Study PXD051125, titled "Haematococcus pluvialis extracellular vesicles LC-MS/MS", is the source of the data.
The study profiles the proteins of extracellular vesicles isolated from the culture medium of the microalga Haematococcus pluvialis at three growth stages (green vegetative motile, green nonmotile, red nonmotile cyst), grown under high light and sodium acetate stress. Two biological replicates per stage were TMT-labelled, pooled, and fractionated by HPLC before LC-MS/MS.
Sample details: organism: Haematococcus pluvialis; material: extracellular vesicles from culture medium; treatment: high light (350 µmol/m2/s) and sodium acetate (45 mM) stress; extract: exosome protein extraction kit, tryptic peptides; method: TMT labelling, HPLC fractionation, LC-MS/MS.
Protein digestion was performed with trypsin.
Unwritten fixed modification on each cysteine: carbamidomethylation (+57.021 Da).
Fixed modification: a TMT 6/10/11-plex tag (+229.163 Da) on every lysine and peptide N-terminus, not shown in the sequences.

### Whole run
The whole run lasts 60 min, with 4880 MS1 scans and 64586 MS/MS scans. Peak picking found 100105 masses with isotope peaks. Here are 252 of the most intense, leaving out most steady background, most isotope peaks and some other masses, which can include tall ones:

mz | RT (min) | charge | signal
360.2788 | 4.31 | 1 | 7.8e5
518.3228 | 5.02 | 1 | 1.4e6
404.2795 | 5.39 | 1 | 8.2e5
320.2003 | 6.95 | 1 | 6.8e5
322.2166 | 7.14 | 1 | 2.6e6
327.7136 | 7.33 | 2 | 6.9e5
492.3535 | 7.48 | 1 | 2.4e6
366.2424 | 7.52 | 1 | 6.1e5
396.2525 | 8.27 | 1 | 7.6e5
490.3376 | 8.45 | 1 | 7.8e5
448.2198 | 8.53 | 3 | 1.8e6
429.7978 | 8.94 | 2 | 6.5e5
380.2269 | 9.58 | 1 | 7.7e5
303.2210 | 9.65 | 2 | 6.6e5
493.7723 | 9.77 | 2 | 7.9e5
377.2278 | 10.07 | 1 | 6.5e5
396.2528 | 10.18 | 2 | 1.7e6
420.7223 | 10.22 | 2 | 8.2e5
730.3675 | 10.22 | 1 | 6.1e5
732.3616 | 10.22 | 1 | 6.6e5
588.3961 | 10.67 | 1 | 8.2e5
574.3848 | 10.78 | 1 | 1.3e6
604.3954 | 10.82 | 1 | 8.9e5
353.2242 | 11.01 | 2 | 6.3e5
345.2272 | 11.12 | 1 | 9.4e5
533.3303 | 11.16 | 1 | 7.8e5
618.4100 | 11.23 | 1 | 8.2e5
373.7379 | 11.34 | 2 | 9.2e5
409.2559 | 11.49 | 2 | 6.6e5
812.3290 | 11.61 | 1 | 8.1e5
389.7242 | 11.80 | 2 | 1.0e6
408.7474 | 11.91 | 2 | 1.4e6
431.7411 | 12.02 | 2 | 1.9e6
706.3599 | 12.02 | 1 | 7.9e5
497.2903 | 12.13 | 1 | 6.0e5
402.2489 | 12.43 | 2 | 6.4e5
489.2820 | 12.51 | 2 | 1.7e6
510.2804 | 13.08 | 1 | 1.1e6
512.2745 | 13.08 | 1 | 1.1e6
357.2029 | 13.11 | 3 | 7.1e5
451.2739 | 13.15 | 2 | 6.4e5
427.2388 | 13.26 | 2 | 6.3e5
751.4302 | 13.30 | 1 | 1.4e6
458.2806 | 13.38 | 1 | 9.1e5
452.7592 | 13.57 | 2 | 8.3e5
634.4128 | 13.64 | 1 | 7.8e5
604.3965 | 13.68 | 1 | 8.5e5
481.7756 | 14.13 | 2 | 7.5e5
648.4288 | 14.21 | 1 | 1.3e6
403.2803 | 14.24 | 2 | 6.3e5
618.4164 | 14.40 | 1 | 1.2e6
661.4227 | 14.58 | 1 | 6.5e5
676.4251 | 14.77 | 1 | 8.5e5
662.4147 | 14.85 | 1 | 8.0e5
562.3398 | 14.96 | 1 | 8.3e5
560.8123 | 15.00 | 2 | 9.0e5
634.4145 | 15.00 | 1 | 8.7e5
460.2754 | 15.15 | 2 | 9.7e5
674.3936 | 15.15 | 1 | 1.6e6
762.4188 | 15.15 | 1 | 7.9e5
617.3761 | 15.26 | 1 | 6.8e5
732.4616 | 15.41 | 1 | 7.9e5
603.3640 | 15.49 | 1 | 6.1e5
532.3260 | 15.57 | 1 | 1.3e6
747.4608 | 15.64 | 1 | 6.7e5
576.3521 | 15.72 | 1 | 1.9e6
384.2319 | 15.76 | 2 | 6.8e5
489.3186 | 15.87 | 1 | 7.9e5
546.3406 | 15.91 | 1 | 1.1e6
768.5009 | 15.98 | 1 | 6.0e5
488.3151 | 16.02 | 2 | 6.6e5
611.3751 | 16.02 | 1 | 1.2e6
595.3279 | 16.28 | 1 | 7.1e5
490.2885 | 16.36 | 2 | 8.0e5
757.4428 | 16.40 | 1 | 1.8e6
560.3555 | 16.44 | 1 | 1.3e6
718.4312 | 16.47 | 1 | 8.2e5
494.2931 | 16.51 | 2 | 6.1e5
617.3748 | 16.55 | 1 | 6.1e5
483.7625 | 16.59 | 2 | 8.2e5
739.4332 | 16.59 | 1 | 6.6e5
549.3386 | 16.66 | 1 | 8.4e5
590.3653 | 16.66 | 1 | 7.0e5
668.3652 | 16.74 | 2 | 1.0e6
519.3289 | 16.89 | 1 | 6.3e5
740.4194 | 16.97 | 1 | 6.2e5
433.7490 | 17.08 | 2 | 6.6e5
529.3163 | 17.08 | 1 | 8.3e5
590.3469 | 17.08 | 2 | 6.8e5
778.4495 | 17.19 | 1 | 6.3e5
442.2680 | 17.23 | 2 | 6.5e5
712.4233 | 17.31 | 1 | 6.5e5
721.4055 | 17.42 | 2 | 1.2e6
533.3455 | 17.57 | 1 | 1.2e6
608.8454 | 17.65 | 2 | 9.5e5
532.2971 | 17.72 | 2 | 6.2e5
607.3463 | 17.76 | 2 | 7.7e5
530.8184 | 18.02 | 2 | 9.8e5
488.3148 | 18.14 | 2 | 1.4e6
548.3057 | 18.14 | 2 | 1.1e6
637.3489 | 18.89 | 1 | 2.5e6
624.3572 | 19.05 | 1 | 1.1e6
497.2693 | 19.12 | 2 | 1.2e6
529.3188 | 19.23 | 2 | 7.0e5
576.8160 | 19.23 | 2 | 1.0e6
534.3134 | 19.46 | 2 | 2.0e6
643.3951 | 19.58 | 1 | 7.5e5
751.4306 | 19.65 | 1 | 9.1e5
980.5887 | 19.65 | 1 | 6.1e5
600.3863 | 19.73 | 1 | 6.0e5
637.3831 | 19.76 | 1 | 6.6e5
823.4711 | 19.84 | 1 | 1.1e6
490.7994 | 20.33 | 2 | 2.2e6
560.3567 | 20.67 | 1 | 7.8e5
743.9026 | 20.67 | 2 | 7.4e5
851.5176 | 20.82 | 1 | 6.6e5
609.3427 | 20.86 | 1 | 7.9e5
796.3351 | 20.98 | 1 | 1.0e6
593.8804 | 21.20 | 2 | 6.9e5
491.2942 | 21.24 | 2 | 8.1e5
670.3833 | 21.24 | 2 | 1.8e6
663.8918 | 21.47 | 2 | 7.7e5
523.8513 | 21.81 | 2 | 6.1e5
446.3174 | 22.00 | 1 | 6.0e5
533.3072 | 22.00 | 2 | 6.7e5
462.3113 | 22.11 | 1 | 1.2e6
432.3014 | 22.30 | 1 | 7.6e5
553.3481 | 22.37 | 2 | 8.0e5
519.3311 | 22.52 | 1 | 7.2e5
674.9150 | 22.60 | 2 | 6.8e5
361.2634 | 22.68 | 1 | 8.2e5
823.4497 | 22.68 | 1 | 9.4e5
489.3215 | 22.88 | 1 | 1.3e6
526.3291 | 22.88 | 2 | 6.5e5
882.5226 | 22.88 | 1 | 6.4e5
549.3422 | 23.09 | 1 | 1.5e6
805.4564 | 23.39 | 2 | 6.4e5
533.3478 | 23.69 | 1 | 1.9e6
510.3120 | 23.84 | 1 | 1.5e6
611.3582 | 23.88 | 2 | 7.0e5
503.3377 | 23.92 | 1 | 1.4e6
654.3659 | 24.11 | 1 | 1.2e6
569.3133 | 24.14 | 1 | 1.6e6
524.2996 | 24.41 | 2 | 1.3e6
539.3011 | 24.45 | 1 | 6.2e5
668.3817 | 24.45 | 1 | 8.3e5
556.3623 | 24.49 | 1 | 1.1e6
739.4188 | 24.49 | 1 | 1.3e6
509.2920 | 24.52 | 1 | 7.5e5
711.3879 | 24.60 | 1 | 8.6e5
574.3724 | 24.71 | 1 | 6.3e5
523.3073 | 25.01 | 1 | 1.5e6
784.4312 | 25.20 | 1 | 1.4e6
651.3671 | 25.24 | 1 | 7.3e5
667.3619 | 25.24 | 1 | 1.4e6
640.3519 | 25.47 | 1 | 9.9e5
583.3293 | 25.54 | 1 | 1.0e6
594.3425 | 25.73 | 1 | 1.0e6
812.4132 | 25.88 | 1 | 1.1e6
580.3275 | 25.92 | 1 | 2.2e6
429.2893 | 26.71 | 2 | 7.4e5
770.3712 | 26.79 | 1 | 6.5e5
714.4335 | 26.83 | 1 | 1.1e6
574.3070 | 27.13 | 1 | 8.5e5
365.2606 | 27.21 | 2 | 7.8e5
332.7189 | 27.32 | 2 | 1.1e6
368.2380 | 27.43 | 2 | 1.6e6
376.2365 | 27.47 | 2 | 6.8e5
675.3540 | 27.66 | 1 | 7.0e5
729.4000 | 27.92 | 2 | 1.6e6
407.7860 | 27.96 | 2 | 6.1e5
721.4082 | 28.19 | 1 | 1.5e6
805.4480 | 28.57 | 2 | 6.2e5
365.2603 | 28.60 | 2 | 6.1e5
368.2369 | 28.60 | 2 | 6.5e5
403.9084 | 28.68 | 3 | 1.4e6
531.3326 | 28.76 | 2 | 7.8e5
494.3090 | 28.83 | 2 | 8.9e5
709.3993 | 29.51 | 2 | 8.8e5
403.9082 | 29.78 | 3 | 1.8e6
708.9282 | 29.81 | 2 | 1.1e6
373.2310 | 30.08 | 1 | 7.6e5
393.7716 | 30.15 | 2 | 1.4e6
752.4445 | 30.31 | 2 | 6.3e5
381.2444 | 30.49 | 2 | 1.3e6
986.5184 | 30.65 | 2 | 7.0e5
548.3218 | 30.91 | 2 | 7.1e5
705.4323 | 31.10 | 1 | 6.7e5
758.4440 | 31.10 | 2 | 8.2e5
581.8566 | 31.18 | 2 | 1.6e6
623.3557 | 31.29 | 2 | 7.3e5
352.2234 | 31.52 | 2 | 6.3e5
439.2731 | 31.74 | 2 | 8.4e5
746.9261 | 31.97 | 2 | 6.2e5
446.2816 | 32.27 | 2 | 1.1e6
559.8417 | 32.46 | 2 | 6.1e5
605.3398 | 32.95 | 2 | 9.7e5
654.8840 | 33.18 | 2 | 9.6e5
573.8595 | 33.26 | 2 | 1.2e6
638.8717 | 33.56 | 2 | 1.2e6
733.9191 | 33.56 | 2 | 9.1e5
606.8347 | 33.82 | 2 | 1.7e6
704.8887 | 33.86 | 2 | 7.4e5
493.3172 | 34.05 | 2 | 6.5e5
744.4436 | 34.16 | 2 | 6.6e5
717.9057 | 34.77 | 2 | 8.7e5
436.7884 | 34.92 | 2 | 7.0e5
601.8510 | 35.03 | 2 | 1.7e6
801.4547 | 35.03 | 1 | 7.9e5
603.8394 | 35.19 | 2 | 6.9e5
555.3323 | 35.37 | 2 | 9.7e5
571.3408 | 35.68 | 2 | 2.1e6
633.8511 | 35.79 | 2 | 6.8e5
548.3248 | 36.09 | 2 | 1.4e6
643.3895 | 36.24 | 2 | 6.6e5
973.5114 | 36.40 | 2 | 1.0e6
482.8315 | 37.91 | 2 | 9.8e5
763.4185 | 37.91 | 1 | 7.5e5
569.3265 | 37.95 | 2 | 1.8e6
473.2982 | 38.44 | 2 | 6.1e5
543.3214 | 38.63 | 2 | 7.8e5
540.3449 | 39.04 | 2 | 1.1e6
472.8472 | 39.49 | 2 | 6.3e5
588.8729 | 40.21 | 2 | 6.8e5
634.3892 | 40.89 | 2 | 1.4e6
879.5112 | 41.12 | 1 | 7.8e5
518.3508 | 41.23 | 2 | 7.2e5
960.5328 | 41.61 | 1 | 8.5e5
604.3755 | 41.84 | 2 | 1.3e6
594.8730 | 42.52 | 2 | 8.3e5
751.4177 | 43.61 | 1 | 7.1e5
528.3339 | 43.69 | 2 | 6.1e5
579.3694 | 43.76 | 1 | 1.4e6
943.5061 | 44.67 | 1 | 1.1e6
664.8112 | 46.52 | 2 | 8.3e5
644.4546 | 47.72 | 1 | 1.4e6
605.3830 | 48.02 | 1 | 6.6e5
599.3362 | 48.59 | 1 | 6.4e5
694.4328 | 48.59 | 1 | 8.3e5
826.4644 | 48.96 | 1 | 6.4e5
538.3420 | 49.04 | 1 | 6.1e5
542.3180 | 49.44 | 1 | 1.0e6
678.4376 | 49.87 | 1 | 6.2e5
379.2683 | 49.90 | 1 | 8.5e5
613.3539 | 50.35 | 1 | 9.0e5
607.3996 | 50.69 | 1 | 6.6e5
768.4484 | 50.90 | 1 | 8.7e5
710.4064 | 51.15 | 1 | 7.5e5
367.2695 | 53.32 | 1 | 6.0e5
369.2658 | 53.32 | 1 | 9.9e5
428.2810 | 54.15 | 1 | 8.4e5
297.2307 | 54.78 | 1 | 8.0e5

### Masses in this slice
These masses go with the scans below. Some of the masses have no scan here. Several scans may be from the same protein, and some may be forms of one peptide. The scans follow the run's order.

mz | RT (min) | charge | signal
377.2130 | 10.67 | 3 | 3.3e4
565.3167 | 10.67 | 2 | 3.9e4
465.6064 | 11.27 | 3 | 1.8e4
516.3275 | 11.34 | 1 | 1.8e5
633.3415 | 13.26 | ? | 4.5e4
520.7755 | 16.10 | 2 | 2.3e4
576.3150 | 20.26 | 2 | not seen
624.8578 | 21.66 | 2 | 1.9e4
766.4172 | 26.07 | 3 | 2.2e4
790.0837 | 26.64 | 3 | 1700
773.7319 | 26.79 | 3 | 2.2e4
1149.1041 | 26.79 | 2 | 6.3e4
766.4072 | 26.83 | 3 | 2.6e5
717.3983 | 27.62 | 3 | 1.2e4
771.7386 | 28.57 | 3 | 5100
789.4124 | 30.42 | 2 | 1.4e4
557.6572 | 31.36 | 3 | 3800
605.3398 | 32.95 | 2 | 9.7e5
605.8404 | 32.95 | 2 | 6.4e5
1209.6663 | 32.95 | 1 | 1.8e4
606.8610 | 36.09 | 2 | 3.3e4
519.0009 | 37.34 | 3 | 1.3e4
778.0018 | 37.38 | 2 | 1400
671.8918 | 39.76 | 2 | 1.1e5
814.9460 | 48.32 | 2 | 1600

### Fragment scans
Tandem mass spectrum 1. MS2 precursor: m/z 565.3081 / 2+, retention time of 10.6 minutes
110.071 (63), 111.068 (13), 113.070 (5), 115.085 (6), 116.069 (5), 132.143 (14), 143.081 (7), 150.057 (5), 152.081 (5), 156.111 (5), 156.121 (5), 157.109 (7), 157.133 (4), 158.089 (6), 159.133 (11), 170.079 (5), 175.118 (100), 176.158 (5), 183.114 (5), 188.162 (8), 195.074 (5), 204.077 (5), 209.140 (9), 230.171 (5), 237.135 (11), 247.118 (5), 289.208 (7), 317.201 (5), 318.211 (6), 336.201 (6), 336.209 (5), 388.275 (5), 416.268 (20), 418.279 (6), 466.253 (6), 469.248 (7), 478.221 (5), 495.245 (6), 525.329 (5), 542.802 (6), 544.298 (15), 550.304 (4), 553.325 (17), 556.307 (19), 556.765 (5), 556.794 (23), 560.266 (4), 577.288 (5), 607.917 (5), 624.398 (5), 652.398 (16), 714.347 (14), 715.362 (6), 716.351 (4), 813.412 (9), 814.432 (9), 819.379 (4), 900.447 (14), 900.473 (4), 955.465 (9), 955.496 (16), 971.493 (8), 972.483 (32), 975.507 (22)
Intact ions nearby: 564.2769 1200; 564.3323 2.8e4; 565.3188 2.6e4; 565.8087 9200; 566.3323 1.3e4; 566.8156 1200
Rank 1: SVHVTSDR (confident)
Marked peaks: 175.118 [y1], 478.221 [y4], 577.288 [y5], 714.347 [y6], 813.412 [y7], 317.201 [b1], 416.268 [b2], 553.325 [b3], 652.398 [b4], 955.496 [b7], 158.089 [y1-NH3], 560.266 [y5-NH3], 469.248 [b7-H2O++], 289.208 [a1], 388.275 [a2], 525.329 [a3], 624.398 [a4], 556.307 [p-H2O++], 556.794 [p-NH3++], 336.201 [int VHV], 110.071 [imm. H], 230.171 [tag ion]

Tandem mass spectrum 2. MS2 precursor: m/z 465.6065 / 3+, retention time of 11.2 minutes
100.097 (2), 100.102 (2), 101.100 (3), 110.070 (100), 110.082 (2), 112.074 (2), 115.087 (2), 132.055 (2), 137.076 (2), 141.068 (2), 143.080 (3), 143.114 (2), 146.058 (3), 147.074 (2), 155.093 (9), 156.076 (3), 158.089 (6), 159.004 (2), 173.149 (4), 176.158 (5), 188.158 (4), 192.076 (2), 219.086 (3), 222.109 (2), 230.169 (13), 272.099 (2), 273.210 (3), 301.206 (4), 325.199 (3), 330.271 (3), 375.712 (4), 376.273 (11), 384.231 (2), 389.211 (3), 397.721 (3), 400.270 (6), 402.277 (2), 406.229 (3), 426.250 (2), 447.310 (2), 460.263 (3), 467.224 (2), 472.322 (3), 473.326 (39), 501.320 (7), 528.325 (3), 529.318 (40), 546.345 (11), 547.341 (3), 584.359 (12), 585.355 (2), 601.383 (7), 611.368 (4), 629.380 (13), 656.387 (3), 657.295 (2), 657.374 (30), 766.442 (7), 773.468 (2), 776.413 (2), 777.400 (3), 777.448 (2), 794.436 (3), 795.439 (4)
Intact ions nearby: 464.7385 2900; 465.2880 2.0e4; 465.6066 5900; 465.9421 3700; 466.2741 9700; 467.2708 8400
Rank 1: AVEQHQPK (confident)
Marked peaks: 376.273 [y1], 473.326 [y2], 601.383 [y3], 301.206 [b1], 400.270 [b2], 529.318 [b3], 657.374 [b4], 794.436 [b5], 397.721 [b5++], 584.359 [y3-NH3], 776.413 [b5-H2O], 777.400 [b5-NH3], 389.211 [b5-NH3++], 273.210 [a1], 501.320 [a3], 629.380 [a4], 766.442 [a5], 110.070 [imm. H], 230.169 [tag ion]

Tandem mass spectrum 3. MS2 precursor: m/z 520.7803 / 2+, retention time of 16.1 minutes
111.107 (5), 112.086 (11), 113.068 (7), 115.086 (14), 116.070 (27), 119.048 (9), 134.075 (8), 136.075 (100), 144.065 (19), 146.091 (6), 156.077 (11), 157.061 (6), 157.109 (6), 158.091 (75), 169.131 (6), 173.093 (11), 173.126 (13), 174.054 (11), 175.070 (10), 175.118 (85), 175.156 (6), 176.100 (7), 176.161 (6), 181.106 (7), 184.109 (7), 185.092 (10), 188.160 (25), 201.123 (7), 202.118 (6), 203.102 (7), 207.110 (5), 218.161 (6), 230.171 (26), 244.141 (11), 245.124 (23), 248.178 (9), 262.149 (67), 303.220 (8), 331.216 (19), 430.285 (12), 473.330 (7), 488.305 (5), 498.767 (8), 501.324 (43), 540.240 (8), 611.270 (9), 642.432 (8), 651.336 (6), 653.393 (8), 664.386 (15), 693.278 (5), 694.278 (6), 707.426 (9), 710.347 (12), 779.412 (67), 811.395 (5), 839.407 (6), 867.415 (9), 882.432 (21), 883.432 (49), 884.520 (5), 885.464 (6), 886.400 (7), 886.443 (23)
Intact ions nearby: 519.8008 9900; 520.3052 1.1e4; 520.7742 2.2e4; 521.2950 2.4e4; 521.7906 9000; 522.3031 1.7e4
Rank 1: TVAYDSR (leaning)
Marked peaks: 175.118 [y1], 262.149 [y2], 540.240 [y4], 611.270 [y5], 710.347 [y6], 331.216 [b1], 430.285 [b2], 501.324 [b3], 664.386 [b4], 779.412 [b5], 157.109 [y1-H2O], 158.091 [y1-NH3], 244.141 [y2-H2O], 245.124 [y2-NH3], 303.220 [a1], 473.330 [a3], 112.086 [imm. R-NH3], 136.075 [imm. Y], 230.171 [tag ion]

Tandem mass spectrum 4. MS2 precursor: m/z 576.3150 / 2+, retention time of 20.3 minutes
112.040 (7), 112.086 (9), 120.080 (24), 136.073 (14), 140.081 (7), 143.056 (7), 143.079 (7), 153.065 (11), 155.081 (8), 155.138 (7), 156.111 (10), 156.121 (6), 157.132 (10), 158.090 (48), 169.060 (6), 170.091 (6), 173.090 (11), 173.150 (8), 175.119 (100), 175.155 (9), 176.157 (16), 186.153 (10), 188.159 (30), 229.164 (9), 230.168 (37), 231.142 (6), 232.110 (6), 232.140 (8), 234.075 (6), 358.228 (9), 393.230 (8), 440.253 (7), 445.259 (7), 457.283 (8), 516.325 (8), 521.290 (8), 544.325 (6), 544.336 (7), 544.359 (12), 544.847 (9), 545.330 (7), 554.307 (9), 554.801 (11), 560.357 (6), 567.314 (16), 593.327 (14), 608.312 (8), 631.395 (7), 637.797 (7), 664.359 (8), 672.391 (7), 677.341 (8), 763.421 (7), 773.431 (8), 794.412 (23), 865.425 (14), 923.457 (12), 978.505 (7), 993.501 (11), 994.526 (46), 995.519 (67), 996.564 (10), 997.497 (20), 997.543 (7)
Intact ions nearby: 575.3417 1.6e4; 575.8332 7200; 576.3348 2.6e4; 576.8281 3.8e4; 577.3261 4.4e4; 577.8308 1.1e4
Rank 1: QSVQTFGR (fairly confident)
Marked peaks: 175.119 [y1], 232.140 [y2], 608.312 [y5], 794.412 [y7], 358.228 [b1], 445.259 [b2], 544.325 [b3], 672.391 [b4], 773.431 [b5], 158.090 [y1-NH3], 567.314 [p-H2O++], 112.086 [imm. R-NH3], 120.080 [imm. F], 230.168 [tag ion]

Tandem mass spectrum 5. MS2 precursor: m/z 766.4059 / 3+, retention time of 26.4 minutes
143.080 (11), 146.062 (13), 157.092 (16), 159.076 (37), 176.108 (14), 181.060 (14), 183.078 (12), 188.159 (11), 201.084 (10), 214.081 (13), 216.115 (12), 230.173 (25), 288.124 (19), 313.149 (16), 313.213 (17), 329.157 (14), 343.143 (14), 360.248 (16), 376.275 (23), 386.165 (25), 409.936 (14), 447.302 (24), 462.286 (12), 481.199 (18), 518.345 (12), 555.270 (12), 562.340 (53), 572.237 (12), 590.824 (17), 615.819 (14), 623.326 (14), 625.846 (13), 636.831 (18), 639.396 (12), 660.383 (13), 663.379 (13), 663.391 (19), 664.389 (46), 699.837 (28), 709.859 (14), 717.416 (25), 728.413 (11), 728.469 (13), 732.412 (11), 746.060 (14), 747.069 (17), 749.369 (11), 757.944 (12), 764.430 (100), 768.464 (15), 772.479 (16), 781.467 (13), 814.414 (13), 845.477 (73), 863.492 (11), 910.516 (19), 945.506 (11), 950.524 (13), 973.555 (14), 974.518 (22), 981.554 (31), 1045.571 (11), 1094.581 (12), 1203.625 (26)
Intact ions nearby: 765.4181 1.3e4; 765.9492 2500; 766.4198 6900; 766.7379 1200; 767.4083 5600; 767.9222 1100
Rank 1: M[Oxidation]LVAGQEAGTSGSVTTDAK (confident)
Marked peaks: 376.275 [y1], 562.340 [y3], 663.391 [y4], 764.430 [y5], 863.492 [y6], 950.524 [y7], 1094.581 [y9], 660.383 [b4], 717.416 [b5], 845.477 [b6], 974.518 [b7], 1045.571 [b8], 1203.625 [b10], 910.516 [b7-CH4SO], 981.554 [b8-CH4SO], 462.286 [a2], 386.165 [int AGQE]

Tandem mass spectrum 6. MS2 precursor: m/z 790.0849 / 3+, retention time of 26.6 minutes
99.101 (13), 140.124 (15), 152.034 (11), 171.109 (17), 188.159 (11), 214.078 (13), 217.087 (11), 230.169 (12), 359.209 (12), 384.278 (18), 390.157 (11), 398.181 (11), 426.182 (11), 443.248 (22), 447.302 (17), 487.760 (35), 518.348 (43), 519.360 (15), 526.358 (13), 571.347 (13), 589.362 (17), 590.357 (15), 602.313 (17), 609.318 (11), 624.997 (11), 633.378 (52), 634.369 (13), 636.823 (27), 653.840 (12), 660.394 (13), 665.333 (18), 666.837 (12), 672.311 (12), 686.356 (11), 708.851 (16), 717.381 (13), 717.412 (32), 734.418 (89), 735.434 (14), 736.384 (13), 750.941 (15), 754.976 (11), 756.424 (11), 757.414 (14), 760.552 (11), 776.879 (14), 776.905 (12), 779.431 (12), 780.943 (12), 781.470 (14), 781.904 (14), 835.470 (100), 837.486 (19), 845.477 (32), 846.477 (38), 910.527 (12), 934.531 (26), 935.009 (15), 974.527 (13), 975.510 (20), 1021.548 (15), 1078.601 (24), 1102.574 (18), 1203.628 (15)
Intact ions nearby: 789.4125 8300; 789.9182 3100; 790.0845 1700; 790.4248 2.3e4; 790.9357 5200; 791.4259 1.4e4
Against scan 5, this peptide measures about 71.04 Da heavier. The peaks in common include scan 5's b4, b5, b6, b7 and b10. Moved by the same mass: scan 5's y3 to 633.378 (y4 here), y4 to 734.418 (y5 here), y5 to 835.470 (y6 here), y6 to 934.531 (y7 here).
Rank 1: M[Oxidation]LVAGQEAGTSGSVTTDAKA (confident)
Marked peaks: 518.348 [y3], 633.378 [y4], 734.418 [y5], 835.470 [y6], 934.531 [y7], 1078.601 [y9], 589.362 [b3], 660.394 [b4], 717.412 [b5], 845.477 [b6], 974.527 [b7], 1102.574 [b9], 1203.628 [b10], 359.209 [y5-NH3++], 653.840 [y12-NH3++], 571.347 [b3-H2O], 781.470 [b6-CH4SO], 230.169 [tag ion]

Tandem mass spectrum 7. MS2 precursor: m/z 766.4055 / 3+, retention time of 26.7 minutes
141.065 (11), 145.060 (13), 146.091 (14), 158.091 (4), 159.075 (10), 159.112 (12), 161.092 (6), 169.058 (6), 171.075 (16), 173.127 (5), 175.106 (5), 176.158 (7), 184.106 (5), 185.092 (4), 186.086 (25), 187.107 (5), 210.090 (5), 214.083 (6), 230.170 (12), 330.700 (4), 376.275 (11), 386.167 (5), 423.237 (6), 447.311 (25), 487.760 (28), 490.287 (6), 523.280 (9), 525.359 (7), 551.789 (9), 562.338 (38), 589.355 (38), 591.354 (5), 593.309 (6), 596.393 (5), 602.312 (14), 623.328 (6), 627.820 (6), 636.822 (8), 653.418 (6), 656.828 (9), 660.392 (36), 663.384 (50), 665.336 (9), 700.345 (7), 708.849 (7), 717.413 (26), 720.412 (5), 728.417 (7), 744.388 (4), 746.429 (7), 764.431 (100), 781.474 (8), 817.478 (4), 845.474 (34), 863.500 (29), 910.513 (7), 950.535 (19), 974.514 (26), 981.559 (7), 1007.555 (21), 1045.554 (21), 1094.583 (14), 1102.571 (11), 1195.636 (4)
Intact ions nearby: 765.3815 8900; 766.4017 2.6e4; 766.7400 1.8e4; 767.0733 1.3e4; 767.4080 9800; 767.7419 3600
Same precursor as scan 5 and at about the same time. The peaks in common include scan 5's b8, y1, y3, y4, y5, y6, y7 and y9.
Rank 1: M[Oxidation]LVAGQEAGTSGSVTTDAK (confident)
Marked peaks: 376.275 [y1], 447.311 [y2], 562.338 [y3], 663.384 [y4], 764.431 [y5], 863.500 [y6], 950.535 [y7], 1007.555 [y8], 1094.583 [y9], 1195.636 [y10], 490.287 [b2], 589.355 [b3], 660.392 [b4], 717.413 [b5], 845.474 [b6], 974.514 [b7], 1045.554 [b8], 1102.571 [b9], 746.429 [y5-H2O], 525.359 [b3-CH4SO], 596.393 [b4-CH4SO], 653.418 [b5-CH4SO], 781.474 [b6-CH4SO], 910.513 [b7-CH4SO], 981.559 [b8-CH4SO], 817.478 [a6], 141.065 [int GT-H2O], 145.060 [int SG], 158.091 [int GQ-CO], 159.075 [int GT], 159.112 [int SV-CO], 186.086 [int GQ], 187.107 [int SV], 386.167 [int AGQE], 230.170 [tag ion]

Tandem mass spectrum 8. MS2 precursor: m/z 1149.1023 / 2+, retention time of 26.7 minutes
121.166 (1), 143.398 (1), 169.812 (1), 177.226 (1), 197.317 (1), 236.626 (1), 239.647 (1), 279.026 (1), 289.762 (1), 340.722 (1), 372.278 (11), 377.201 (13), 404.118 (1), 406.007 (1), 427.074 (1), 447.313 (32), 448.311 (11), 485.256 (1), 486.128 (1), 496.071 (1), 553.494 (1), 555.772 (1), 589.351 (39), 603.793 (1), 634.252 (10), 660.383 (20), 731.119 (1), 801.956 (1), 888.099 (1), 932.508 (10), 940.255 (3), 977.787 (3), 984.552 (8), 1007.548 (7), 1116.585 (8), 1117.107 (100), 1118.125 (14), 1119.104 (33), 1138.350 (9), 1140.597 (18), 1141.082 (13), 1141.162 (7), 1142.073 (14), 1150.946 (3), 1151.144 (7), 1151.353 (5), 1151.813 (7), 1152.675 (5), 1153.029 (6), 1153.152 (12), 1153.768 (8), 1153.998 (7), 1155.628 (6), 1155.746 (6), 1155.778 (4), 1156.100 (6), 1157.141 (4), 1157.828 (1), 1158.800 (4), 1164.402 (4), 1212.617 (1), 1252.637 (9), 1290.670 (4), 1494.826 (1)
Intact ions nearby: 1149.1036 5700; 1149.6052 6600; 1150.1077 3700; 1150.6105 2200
Same neutral mass as scan 7, at another charge and at about the same time. Shared peaks include scan 7's b3, b4, y2 and y8.
Rank 1: M[Oxidation]LVAGQEAGTSGSVTTDAK (fairly confident)
Marked peaks: 447.313 [y2], 1007.548 [y8], 1252.637 [y11], 377.201 [b1], 589.351 [b3], 660.383 [b4], 1290.670 [b11], 932.508 [y7-H2O], 1140.597 [p-NH3++]

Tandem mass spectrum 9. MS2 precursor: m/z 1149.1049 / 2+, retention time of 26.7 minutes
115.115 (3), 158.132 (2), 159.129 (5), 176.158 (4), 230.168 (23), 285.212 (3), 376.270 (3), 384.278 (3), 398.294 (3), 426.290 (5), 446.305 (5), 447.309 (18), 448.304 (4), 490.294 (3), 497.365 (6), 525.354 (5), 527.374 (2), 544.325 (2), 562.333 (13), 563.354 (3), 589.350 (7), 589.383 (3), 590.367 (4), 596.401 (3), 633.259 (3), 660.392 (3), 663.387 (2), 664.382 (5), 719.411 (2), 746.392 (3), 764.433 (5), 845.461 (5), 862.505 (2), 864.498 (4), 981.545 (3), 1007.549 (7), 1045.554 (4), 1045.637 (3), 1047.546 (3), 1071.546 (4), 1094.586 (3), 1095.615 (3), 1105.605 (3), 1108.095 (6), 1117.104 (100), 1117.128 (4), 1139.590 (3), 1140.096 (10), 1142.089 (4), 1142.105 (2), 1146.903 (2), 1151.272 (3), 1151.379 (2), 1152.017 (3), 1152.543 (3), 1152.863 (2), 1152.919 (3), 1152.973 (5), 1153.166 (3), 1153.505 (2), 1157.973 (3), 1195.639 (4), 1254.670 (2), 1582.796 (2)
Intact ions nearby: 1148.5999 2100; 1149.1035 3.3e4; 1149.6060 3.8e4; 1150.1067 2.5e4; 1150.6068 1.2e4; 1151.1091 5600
The same neutral mass as scan 7, in a different charge state and at about the same time. Shared peaks include that scan's y1, y2, y3, y4, y5, y8, y9 and y10.
Rank 1: M[Oxidation]LVAGQEAGTSGSVTTDAK (confident)
Marked peaks: 376.270 [y1], 447.309 [y2], 562.333 [y3], 663.387 [y4], 764.433 [y5], 1007.549 [y8], 1094.586 [y9], 1195.639 [y10], 490.294 [b2], 589.350 [b3], 660.392 [b4], 845.461 [b6], 1045.554 [b8], 544.325 [y3-H2O], 426.290 [b2-CH4SO], 525.354 [b3-CH4SO], 981.545 [b8-CH4SO], 1117.104 [p-CH4SO++], 1140.096 [p-H2O++], 230.168 [tag ion]

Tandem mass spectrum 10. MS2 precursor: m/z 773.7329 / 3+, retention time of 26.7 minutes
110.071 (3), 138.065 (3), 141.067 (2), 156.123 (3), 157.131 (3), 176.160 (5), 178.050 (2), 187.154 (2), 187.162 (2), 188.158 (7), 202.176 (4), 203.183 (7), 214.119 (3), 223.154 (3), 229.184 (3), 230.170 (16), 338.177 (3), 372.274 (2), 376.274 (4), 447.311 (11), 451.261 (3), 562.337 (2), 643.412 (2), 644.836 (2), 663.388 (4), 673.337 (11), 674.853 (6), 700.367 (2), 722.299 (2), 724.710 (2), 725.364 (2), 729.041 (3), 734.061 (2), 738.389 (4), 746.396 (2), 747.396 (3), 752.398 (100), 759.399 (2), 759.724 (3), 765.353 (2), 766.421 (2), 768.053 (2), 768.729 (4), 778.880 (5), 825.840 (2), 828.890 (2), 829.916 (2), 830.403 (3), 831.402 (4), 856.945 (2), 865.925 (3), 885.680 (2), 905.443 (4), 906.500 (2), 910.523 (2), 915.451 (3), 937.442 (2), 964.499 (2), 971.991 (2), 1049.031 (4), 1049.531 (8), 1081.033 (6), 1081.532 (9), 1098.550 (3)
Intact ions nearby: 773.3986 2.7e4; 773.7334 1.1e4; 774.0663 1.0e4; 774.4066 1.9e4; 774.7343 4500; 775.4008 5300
Rank 1: M[Oxidation]LVAGQEAGTSGSVTTDAK with a sodium ion in place of a proton (+21.982 Da) (unlocalised) (tentative)
Marked peaks: 376.274 [y1], 447.311 [y2], 562.337 [y3], 663.388 [y4], 830.403 [y15++], 865.925 [y16++], 915.451 [y17++], 971.991 [y18++], 747.396 [y5-NH3], 1049.531 [b8-H2O], 752.398 [p-CH4SO+++], 768.053 [p-NH3+++], 230.170 [tag ion]

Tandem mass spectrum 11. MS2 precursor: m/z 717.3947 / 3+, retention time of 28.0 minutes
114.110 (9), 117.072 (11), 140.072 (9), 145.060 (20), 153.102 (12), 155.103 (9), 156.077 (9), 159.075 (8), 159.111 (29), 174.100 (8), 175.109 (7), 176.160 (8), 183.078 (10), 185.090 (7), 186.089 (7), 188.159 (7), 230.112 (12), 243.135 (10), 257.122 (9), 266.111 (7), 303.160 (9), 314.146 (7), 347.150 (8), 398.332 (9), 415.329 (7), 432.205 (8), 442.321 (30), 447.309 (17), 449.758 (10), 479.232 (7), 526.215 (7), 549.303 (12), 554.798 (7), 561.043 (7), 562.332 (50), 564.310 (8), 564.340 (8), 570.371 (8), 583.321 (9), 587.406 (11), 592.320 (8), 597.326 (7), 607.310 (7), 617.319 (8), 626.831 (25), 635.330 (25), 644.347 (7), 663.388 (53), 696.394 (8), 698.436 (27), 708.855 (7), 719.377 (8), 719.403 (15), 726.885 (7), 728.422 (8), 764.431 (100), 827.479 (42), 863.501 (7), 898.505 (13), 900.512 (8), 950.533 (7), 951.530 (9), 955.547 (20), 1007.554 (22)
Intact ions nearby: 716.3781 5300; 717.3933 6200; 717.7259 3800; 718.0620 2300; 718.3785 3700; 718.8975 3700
Against scan 8, the neutral mass is about 147.03 Da lighter. Recurring here: scan 8's y2 and y8. Shifted by that mass: that scan's b3 to 442.321 (b2 here).
Rank 1: LVAGQEAGTSGSVTTDAK (confident)
Marked peaks: 447.309 [y2], 562.332 [y3], 663.388 [y4], 764.431 [y5], 863.501 [y6], 950.533 [y7], 1007.554 [y8], 626.831 [y11++], 442.321 [b2], 570.371 [b4], 698.436 [b5], 827.479 [b6], 898.505 [b7], 955.547 [b8], 145.060 [int SG], 159.075 [int GT], 230.112 [int AGT], 257.122 [int AGQ]

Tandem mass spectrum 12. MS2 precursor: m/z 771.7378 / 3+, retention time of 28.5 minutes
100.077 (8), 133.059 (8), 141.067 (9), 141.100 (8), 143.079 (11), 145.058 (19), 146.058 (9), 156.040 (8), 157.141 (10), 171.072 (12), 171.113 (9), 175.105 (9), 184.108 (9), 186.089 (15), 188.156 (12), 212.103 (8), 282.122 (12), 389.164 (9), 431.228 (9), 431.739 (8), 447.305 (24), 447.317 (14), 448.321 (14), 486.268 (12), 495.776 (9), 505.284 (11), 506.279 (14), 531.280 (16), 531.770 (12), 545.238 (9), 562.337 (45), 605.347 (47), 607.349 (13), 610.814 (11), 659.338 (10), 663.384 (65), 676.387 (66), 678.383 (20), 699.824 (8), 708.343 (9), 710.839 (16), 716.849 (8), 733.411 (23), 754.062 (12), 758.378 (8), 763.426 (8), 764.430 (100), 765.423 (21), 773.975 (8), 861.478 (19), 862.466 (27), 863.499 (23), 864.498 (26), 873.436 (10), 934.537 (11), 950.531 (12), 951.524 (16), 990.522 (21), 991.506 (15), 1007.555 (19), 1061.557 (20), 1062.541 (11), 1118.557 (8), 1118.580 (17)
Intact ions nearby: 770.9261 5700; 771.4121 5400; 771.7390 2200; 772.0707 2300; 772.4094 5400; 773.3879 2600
Relative to scan 5, this peptide measures about 16.00 Da heavier. The peaks in common include scan 5's y3, y4, y5, y6 and y7. Shifted by that mass: scan 5's b4 to 676.387, b5 to 733.411, b6 to 861.478, b7 to 990.522, b8 to 1061.557.
Rank 1: M[Dioxidation]LVAGQEAGTSGSVTTDAK (fairly confident)
Marked peaks: 447.317 [y2], 562.337 [y3], 663.384 [y4], 764.430 [y5], 863.499 [y6], 950.531 [y7], 1007.555 [y8], 506.279 [b2], 605.347 [b3], 676.387 [b4], 733.411 [b5], 861.478 [b6], 990.522 [b7], 1061.557 [b8], 1118.580 [b9], 495.776 [y8-NH3++], 171.113 [int VA], 389.164 [int TTDA]

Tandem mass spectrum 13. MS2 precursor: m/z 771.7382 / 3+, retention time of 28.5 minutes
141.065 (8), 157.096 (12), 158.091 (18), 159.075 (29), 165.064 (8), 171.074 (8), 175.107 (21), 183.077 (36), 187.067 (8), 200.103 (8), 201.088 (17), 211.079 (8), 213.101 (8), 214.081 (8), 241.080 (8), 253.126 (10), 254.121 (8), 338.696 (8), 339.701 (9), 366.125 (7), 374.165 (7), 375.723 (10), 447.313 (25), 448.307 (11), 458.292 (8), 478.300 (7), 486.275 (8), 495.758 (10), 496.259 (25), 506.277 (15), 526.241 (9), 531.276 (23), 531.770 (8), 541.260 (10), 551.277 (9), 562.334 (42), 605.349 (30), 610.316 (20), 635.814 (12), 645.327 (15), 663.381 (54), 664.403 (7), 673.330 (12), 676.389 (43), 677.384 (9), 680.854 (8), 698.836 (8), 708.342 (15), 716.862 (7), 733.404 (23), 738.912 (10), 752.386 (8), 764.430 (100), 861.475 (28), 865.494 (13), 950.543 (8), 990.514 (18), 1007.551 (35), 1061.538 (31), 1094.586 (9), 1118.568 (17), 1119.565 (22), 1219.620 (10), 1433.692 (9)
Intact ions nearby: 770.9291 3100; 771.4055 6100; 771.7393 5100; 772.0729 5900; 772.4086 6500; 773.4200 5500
The same precursor as scan 12 and at about the same time. Shared peaks include scan 12's b8, b9, y2, y3, y4, y5, y7 and y8.
Rank 1: M[Dioxidation]LVAGQEAGTSGSVTTDAK (fairly confident)
Marked peaks: 447.313 [y2], 562.334 [y3], 663.381 [y4], 764.430 [y5], 950.543 [y7], 1007.551 [y8], 1094.586 [y9], 506.277 [b2], 605.349 [b3], 676.389 [b4], 733.404 [b5], 861.475 [b6], 990.514 [b7], 1061.538 [b8], 1118.568 [b9], 1219.620 [b10], 1433.692 [b13-NH3], 141.065 [int GT-H2O], 159.075 [int GT], 183.077 [int EA-H2O], 201.088 [int EA], 1119.565 [b9 isotope]

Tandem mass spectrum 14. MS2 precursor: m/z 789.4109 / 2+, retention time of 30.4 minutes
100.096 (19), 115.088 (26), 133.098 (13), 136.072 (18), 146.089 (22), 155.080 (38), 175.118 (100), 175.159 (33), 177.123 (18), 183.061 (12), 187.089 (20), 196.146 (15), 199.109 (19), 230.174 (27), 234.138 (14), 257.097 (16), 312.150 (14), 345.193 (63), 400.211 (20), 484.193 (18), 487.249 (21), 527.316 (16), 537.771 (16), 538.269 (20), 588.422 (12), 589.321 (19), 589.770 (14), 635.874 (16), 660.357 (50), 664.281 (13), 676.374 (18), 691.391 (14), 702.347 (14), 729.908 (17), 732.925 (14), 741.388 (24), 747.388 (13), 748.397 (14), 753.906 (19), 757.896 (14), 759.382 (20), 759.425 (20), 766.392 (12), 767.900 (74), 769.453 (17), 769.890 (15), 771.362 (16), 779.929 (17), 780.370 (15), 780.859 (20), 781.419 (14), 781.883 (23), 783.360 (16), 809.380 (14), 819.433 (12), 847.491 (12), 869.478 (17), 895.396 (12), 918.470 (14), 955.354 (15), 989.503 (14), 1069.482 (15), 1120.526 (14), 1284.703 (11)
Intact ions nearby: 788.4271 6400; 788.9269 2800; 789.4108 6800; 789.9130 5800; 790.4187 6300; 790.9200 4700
Rank 1: DLMASAAGQEVTR (confident)
Marked peaks: 175.118 [y1], 918.470 [y9], 989.503 [y10], 1120.526 [y11], 345.193 [b1], 589.321 [b3], 660.357 [b4], 747.388 [b5], 487.249 [y4-NH3]

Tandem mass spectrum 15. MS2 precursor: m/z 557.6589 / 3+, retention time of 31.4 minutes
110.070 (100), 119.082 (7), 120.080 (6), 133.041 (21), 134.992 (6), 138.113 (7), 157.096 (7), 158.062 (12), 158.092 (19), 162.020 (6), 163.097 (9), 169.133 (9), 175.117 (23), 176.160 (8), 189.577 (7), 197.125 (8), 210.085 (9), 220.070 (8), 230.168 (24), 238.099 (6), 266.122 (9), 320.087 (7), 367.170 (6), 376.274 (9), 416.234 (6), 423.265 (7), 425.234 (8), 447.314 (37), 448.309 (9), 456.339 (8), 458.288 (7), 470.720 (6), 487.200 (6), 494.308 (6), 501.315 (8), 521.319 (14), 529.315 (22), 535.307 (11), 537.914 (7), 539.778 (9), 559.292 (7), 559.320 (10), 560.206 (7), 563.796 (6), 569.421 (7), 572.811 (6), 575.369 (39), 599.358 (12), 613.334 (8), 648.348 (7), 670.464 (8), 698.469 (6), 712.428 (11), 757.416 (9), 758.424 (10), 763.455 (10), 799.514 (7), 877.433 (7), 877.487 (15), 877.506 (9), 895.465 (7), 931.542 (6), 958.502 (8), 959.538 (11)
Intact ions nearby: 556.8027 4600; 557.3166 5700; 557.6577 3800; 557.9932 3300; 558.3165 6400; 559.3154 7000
Rank 1: LLLETCHQAK (confident)
Marked peaks: 376.274 [y1], 447.314 [y2], 575.369 [y3], 712.428 [y4], 456.339 [b2], 569.421 [b3], 698.469 [b4], 799.514 [b5], 959.538 [b6], 648.348 [b9++], 670.464 [a4], 931.542 [a6], 110.070 [imm. H], 133.041 [imm. C(cam)], 230.168 [tag ion]

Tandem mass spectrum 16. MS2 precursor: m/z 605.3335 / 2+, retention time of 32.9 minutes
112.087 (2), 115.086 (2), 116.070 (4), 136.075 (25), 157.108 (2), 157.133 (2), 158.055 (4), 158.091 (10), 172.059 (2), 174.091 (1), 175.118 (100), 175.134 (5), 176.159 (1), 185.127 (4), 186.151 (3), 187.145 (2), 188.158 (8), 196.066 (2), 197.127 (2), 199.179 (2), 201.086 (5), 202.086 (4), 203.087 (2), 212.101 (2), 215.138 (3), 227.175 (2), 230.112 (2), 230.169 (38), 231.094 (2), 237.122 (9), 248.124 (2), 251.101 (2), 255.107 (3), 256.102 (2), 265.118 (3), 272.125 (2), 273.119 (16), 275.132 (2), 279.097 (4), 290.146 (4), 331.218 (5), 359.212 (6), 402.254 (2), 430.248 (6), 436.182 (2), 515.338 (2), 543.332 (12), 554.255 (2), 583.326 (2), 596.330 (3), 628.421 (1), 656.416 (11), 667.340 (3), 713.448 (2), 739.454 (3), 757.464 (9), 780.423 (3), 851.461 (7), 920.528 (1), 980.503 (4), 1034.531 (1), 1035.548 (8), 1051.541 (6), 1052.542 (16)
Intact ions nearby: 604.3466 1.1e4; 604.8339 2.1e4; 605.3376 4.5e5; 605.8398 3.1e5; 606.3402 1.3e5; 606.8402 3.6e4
Rank 1: EALLTYDR (confident)
Marked peaks: 175.118 [y1], 290.146 [y2], 554.255 [y4], 667.340 [y5], 780.423 [y6], 851.461 [y7], 359.212 [b1], 430.248 [b2], 543.332 [b3], 656.416 [b4], 757.464 [b5], 920.528 [b6], 1035.548 [b7], 157.108 [y1-H2O], 158.091 [y1-NH3], 273.119 [y2-NH3], 436.182 [y3-NH3], 739.454 [b5-H2O], 331.218 [a1], 402.254 [a2], 515.338 [a3], 628.421 [a4], 596.330 [p-H2O++], 157.133 [int AL-CO], 185.127 [int AL], 187.145 [int LT-CO], 197.127 [int LT-H2O], 199.179 [int LL-CO], 215.138 [int LT], 227.175 [int LL], 237.122 [int TY-CO], 251.101 [int YD-CO], 265.118 [int TY], 279.097 [int YD], 112.087 [imm. R-NH3], 136.075 [imm. Y], 230.169 [tag ion]

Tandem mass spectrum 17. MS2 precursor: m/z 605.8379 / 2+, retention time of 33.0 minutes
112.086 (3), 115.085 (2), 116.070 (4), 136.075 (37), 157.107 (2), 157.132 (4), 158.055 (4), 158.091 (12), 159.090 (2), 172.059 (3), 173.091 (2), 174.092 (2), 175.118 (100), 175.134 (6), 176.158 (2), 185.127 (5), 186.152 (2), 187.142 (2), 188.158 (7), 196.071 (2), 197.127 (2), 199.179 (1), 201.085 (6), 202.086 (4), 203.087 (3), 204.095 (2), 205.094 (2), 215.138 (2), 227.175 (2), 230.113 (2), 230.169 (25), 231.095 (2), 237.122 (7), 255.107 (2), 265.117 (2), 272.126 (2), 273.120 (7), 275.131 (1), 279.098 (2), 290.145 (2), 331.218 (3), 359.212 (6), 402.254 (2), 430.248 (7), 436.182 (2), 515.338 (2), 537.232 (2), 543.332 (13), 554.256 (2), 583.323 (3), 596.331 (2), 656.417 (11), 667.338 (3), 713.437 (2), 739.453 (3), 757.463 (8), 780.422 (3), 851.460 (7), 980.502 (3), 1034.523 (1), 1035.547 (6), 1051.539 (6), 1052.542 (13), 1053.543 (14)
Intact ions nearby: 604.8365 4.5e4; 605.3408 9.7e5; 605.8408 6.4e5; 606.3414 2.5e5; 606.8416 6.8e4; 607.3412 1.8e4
Rank 1: EALLTYDR at M+1 (confident)
Marked peaks: 175.118 [y1], 290.145 [y2], 554.256 [y4], 667.338 [y5], 780.422 [y6], 851.460 [y7], 359.212 [b1], 430.248 [b2], 543.332 [b3], 656.417 [b4], 757.463 [b5], 1035.547 [b7], 157.107 [y1-H2O], 158.091 [y1-NH3], 273.120 [y2-NH3], 436.182 [y3-NH3], 537.232 [y4-NH3], 739.453 [b5-H2O], 331.218 [a1], 402.254 [a2], 515.338 [a3], 596.331 [p-H2O++], 157.132 [int AL-CO], 185.127 [int AL], 187.142 [int LT-CO], 197.127 [int LT-H2O], 199.179 [int LL-CO], 215.138 [int LT], 227.175 [int LL], 237.122 [int TY-CO], 265.117 [int TY], 279.098 [int YD], 112.086 [imm. R-NH3], 136.075 [imm. Y], 230.169 [tag ion]

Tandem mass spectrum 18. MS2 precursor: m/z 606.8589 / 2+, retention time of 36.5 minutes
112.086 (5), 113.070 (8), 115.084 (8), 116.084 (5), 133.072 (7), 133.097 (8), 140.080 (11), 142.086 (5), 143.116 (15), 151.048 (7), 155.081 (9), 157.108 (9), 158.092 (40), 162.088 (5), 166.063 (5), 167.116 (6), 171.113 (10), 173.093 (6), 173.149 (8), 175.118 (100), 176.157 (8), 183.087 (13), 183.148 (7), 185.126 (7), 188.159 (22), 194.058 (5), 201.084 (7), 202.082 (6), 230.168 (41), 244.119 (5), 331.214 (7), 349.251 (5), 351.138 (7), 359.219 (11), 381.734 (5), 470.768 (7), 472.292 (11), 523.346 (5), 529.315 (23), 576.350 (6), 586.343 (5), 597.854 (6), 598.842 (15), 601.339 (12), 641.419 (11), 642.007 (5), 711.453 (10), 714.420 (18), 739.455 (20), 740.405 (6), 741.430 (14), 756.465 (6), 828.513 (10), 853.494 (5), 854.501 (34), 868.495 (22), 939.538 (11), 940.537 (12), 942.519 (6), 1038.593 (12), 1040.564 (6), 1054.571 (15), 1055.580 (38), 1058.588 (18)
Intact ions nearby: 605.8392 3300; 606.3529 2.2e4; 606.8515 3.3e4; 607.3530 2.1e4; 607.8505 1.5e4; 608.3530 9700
Rank 1: ELGPLEAVR (confident)
Marked peaks: 175.118 [y1], 741.430 [y7], 854.501 [y8], 359.219 [b1], 472.292 [b2], 529.315 [b3], 739.455 [b5], 868.495 [b6], 939.538 [b7], 1038.593 [b8], 157.108 [y1-H2O], 158.092 [y1-NH3], 331.214 [a1], 711.453 [a5], 597.854 [p-H2O++], 112.086 [imm. R-NH3], 230.168 [tag ion], 940.537 [b7 isotope]

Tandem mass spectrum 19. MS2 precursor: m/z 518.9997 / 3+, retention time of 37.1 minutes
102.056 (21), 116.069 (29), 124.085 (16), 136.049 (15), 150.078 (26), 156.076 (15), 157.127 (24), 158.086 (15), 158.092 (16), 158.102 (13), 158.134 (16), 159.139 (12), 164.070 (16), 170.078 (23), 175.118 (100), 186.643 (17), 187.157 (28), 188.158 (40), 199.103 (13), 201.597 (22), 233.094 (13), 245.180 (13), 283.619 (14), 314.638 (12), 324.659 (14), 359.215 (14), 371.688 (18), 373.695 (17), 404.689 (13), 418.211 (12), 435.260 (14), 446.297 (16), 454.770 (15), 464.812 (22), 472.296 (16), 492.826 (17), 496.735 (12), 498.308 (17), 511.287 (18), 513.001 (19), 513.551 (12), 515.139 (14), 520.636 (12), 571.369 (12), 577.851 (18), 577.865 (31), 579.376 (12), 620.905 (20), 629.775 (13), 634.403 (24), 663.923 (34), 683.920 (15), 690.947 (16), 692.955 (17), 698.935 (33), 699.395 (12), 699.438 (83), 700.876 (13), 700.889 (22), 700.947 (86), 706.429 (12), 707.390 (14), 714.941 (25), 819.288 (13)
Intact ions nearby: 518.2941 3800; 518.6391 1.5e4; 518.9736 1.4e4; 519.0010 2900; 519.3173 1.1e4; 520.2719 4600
Rank 1: ELVKPEILR (confident)
Marked peaks: 175.118 [y1], 492.826 [y6++], 359.215 [b1], 472.296 [b2], 571.369 [b3], 464.812 [b4++], 577.865 [b6++], 634.403 [b7++], 690.947 [b8++], 158.092 [y1-NH3], 513.001 [p-H2O+++], 102.056 [imm. E]

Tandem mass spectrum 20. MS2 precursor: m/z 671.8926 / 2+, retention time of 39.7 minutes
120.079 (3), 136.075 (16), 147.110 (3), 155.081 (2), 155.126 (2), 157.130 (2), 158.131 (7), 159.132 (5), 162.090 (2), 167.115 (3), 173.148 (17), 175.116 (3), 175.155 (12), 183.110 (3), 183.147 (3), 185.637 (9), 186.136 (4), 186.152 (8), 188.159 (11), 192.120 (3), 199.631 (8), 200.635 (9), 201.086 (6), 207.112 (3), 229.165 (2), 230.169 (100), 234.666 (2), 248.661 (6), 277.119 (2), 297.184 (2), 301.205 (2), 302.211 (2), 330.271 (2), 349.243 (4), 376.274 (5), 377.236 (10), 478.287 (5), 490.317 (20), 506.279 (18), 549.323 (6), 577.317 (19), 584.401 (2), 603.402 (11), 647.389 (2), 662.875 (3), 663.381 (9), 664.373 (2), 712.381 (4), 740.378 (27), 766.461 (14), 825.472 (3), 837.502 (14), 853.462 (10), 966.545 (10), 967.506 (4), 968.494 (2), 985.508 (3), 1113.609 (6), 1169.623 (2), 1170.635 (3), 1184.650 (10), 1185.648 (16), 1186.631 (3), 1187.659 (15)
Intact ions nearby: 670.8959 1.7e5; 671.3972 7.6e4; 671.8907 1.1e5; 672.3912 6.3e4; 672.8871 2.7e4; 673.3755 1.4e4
Rank 1: FEAYINK (confident)
Marked peaks: 376.274 [y1], 490.317 [y2], 603.402 [y3], 766.461 [y4], 837.502 [y5], 966.545 [y6], 377.236 [b1], 506.279 [b2], 577.317 [b3], 740.378 [b4], 853.462 [b5], 967.506 [b6], 349.243 [a1], 478.287 [a2], 549.323 [a3], 712.381 [a4], 825.472 [a5], 663.381 [p-NH3++], 120.079 [imm. F], 136.075 [imm. Y], 230.169 [tag ion]

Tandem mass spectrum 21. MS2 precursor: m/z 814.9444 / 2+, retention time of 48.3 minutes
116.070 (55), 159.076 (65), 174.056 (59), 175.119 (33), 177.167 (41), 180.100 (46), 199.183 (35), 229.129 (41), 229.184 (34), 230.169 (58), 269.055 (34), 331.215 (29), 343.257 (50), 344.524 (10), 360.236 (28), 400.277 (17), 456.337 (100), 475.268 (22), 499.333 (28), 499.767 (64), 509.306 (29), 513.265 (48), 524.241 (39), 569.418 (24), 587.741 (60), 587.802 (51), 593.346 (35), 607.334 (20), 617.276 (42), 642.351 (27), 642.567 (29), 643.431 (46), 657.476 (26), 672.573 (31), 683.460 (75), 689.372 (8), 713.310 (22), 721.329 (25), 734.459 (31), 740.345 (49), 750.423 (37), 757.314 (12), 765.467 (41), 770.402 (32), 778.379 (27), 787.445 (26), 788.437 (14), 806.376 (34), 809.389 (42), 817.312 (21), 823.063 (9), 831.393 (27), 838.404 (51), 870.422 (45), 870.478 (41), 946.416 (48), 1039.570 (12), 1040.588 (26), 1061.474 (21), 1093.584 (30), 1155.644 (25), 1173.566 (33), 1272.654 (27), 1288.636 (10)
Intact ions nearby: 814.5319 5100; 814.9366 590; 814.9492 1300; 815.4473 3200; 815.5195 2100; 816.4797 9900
Rank 1: LILNPEMDDLAR (leaning)
Marked peaks: 175.119 [y1], 946.416 [y8], 1173.566 [y10], 343.257 [b1], 456.337 [b2], 569.418 [b3], 683.460 [b4], 1040.588 [b7], 1155.644 [b8], 229.129 [y2-NH3], 230.169 [tag ion]

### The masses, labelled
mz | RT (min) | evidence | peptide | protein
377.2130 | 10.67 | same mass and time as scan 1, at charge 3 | SVHVTSDR | Putative lipid kinase (A0A699Z158)
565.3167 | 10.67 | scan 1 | SVHVTSDR | Putative lipid kinase (A0A699Z158)
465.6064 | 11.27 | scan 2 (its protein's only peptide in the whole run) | AVEQHQPK | histidinol-phosphate transaminase (A0A699YGC2) (rests on one peptide)
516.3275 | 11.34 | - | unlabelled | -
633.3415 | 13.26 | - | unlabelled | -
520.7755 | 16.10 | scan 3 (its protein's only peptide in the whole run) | TVAYDSR (uncertain) | Uncharacterized protein (A0A699YXA1), if the peptide is right (rests on one peptide)
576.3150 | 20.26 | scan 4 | QSVQTFGR | Small ribosomal subunit protein uS9c (A0A6A0A244)
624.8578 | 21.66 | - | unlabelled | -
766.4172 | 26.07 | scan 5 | M[Oxidation]LVAGQEAGTSGSVTTDAK | Putative lipid kinase (A0A699Z158)
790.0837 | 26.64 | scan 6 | M[Oxidation]LVAGQEAGTSGSVTTDAKA | Putative lipid kinase (A0A699Z158)
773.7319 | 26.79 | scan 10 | M[Oxidation]LVAGQEAGTSGSVTTDAK with a sodium ion in place of a proton (+21.982 Da); the site is not settled (only a guess) | Putative lipid kinase (A0A699Z158), if the peptide is right
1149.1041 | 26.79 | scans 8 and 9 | M[Oxidation]LVAGQEAGTSGSVTTDAK | Putative lipid kinase (A0A699Z158)
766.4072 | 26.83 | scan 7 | M[Oxidation]LVAGQEAGTSGSVTTDAK | Putative lipid kinase (A0A699Z158)
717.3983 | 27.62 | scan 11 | LVAGQEAGTSGSVTTDAK | Putative lipid kinase (A0A699Z158)
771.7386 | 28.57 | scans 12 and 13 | M[Dioxidation]LVAGQEAGTSGSVTTDAK | Putative lipid kinase (A0A699Z158)
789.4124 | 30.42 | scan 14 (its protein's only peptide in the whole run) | DLMASAAGQEVTR | indole-3-glycerol-phosphate synthase (A0A699ZUE3) (rests on one peptide)
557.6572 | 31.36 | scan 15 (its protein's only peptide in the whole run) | LLLETCHQAK | DNA recombination-mediator protein A (A0A699ZF42) (rests on one peptide)
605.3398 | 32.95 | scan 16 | EALLTYDR | Small ribosomal subunit protein uS9c (A0A6A0A244)
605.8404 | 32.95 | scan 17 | EALLTYDR at M+1 | Small ribosomal subunit protein uS9c (A0A6A0A244)
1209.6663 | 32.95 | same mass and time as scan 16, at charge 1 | EALLTYDR | Small ribosomal subunit protein uS9c (A0A6A0A244)
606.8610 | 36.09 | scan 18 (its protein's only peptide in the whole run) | ELGPLEAVR | AAA+ ATPase domain-containing protein (A0A699YP34) (rests on one peptide)
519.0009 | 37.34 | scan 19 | ELVKPEILR | Small ribosomal subunit protein uS9c (A0A6A0A244)
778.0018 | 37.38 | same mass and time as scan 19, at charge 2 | ELVKPEILR | Small ribosomal subunit protein uS9c (A0A6A0A244)
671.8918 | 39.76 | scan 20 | FEAYINK | Plastid ribosomal protein S6 (A0A699ZYF2)
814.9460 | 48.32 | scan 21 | LILNPEMDDLAR (uncertain) | Plastid ribosomal protein S6 (A0A699ZYF2), if the peptide is right

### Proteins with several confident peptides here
- Scans 1, 5, 6, 7, 8, 9, 11, 12 and 13: 4 peptides of Putative lipid kinase (HaLaN_08498, A0A699Z158, Haematococcus lacustris). These scans cover residues 182-201 and 279-286 of its 314 residues. Scan 10 may belong here too.
- Scans 4, 16, 17 and 19: 3 peptides of Small ribosomal subunit protein uS9c (HaLaN_24137, A0A6A0A244, Haematococcus lacustris). These scans cover residues 6-13, 38-46 and 108-115 of its 144 residues.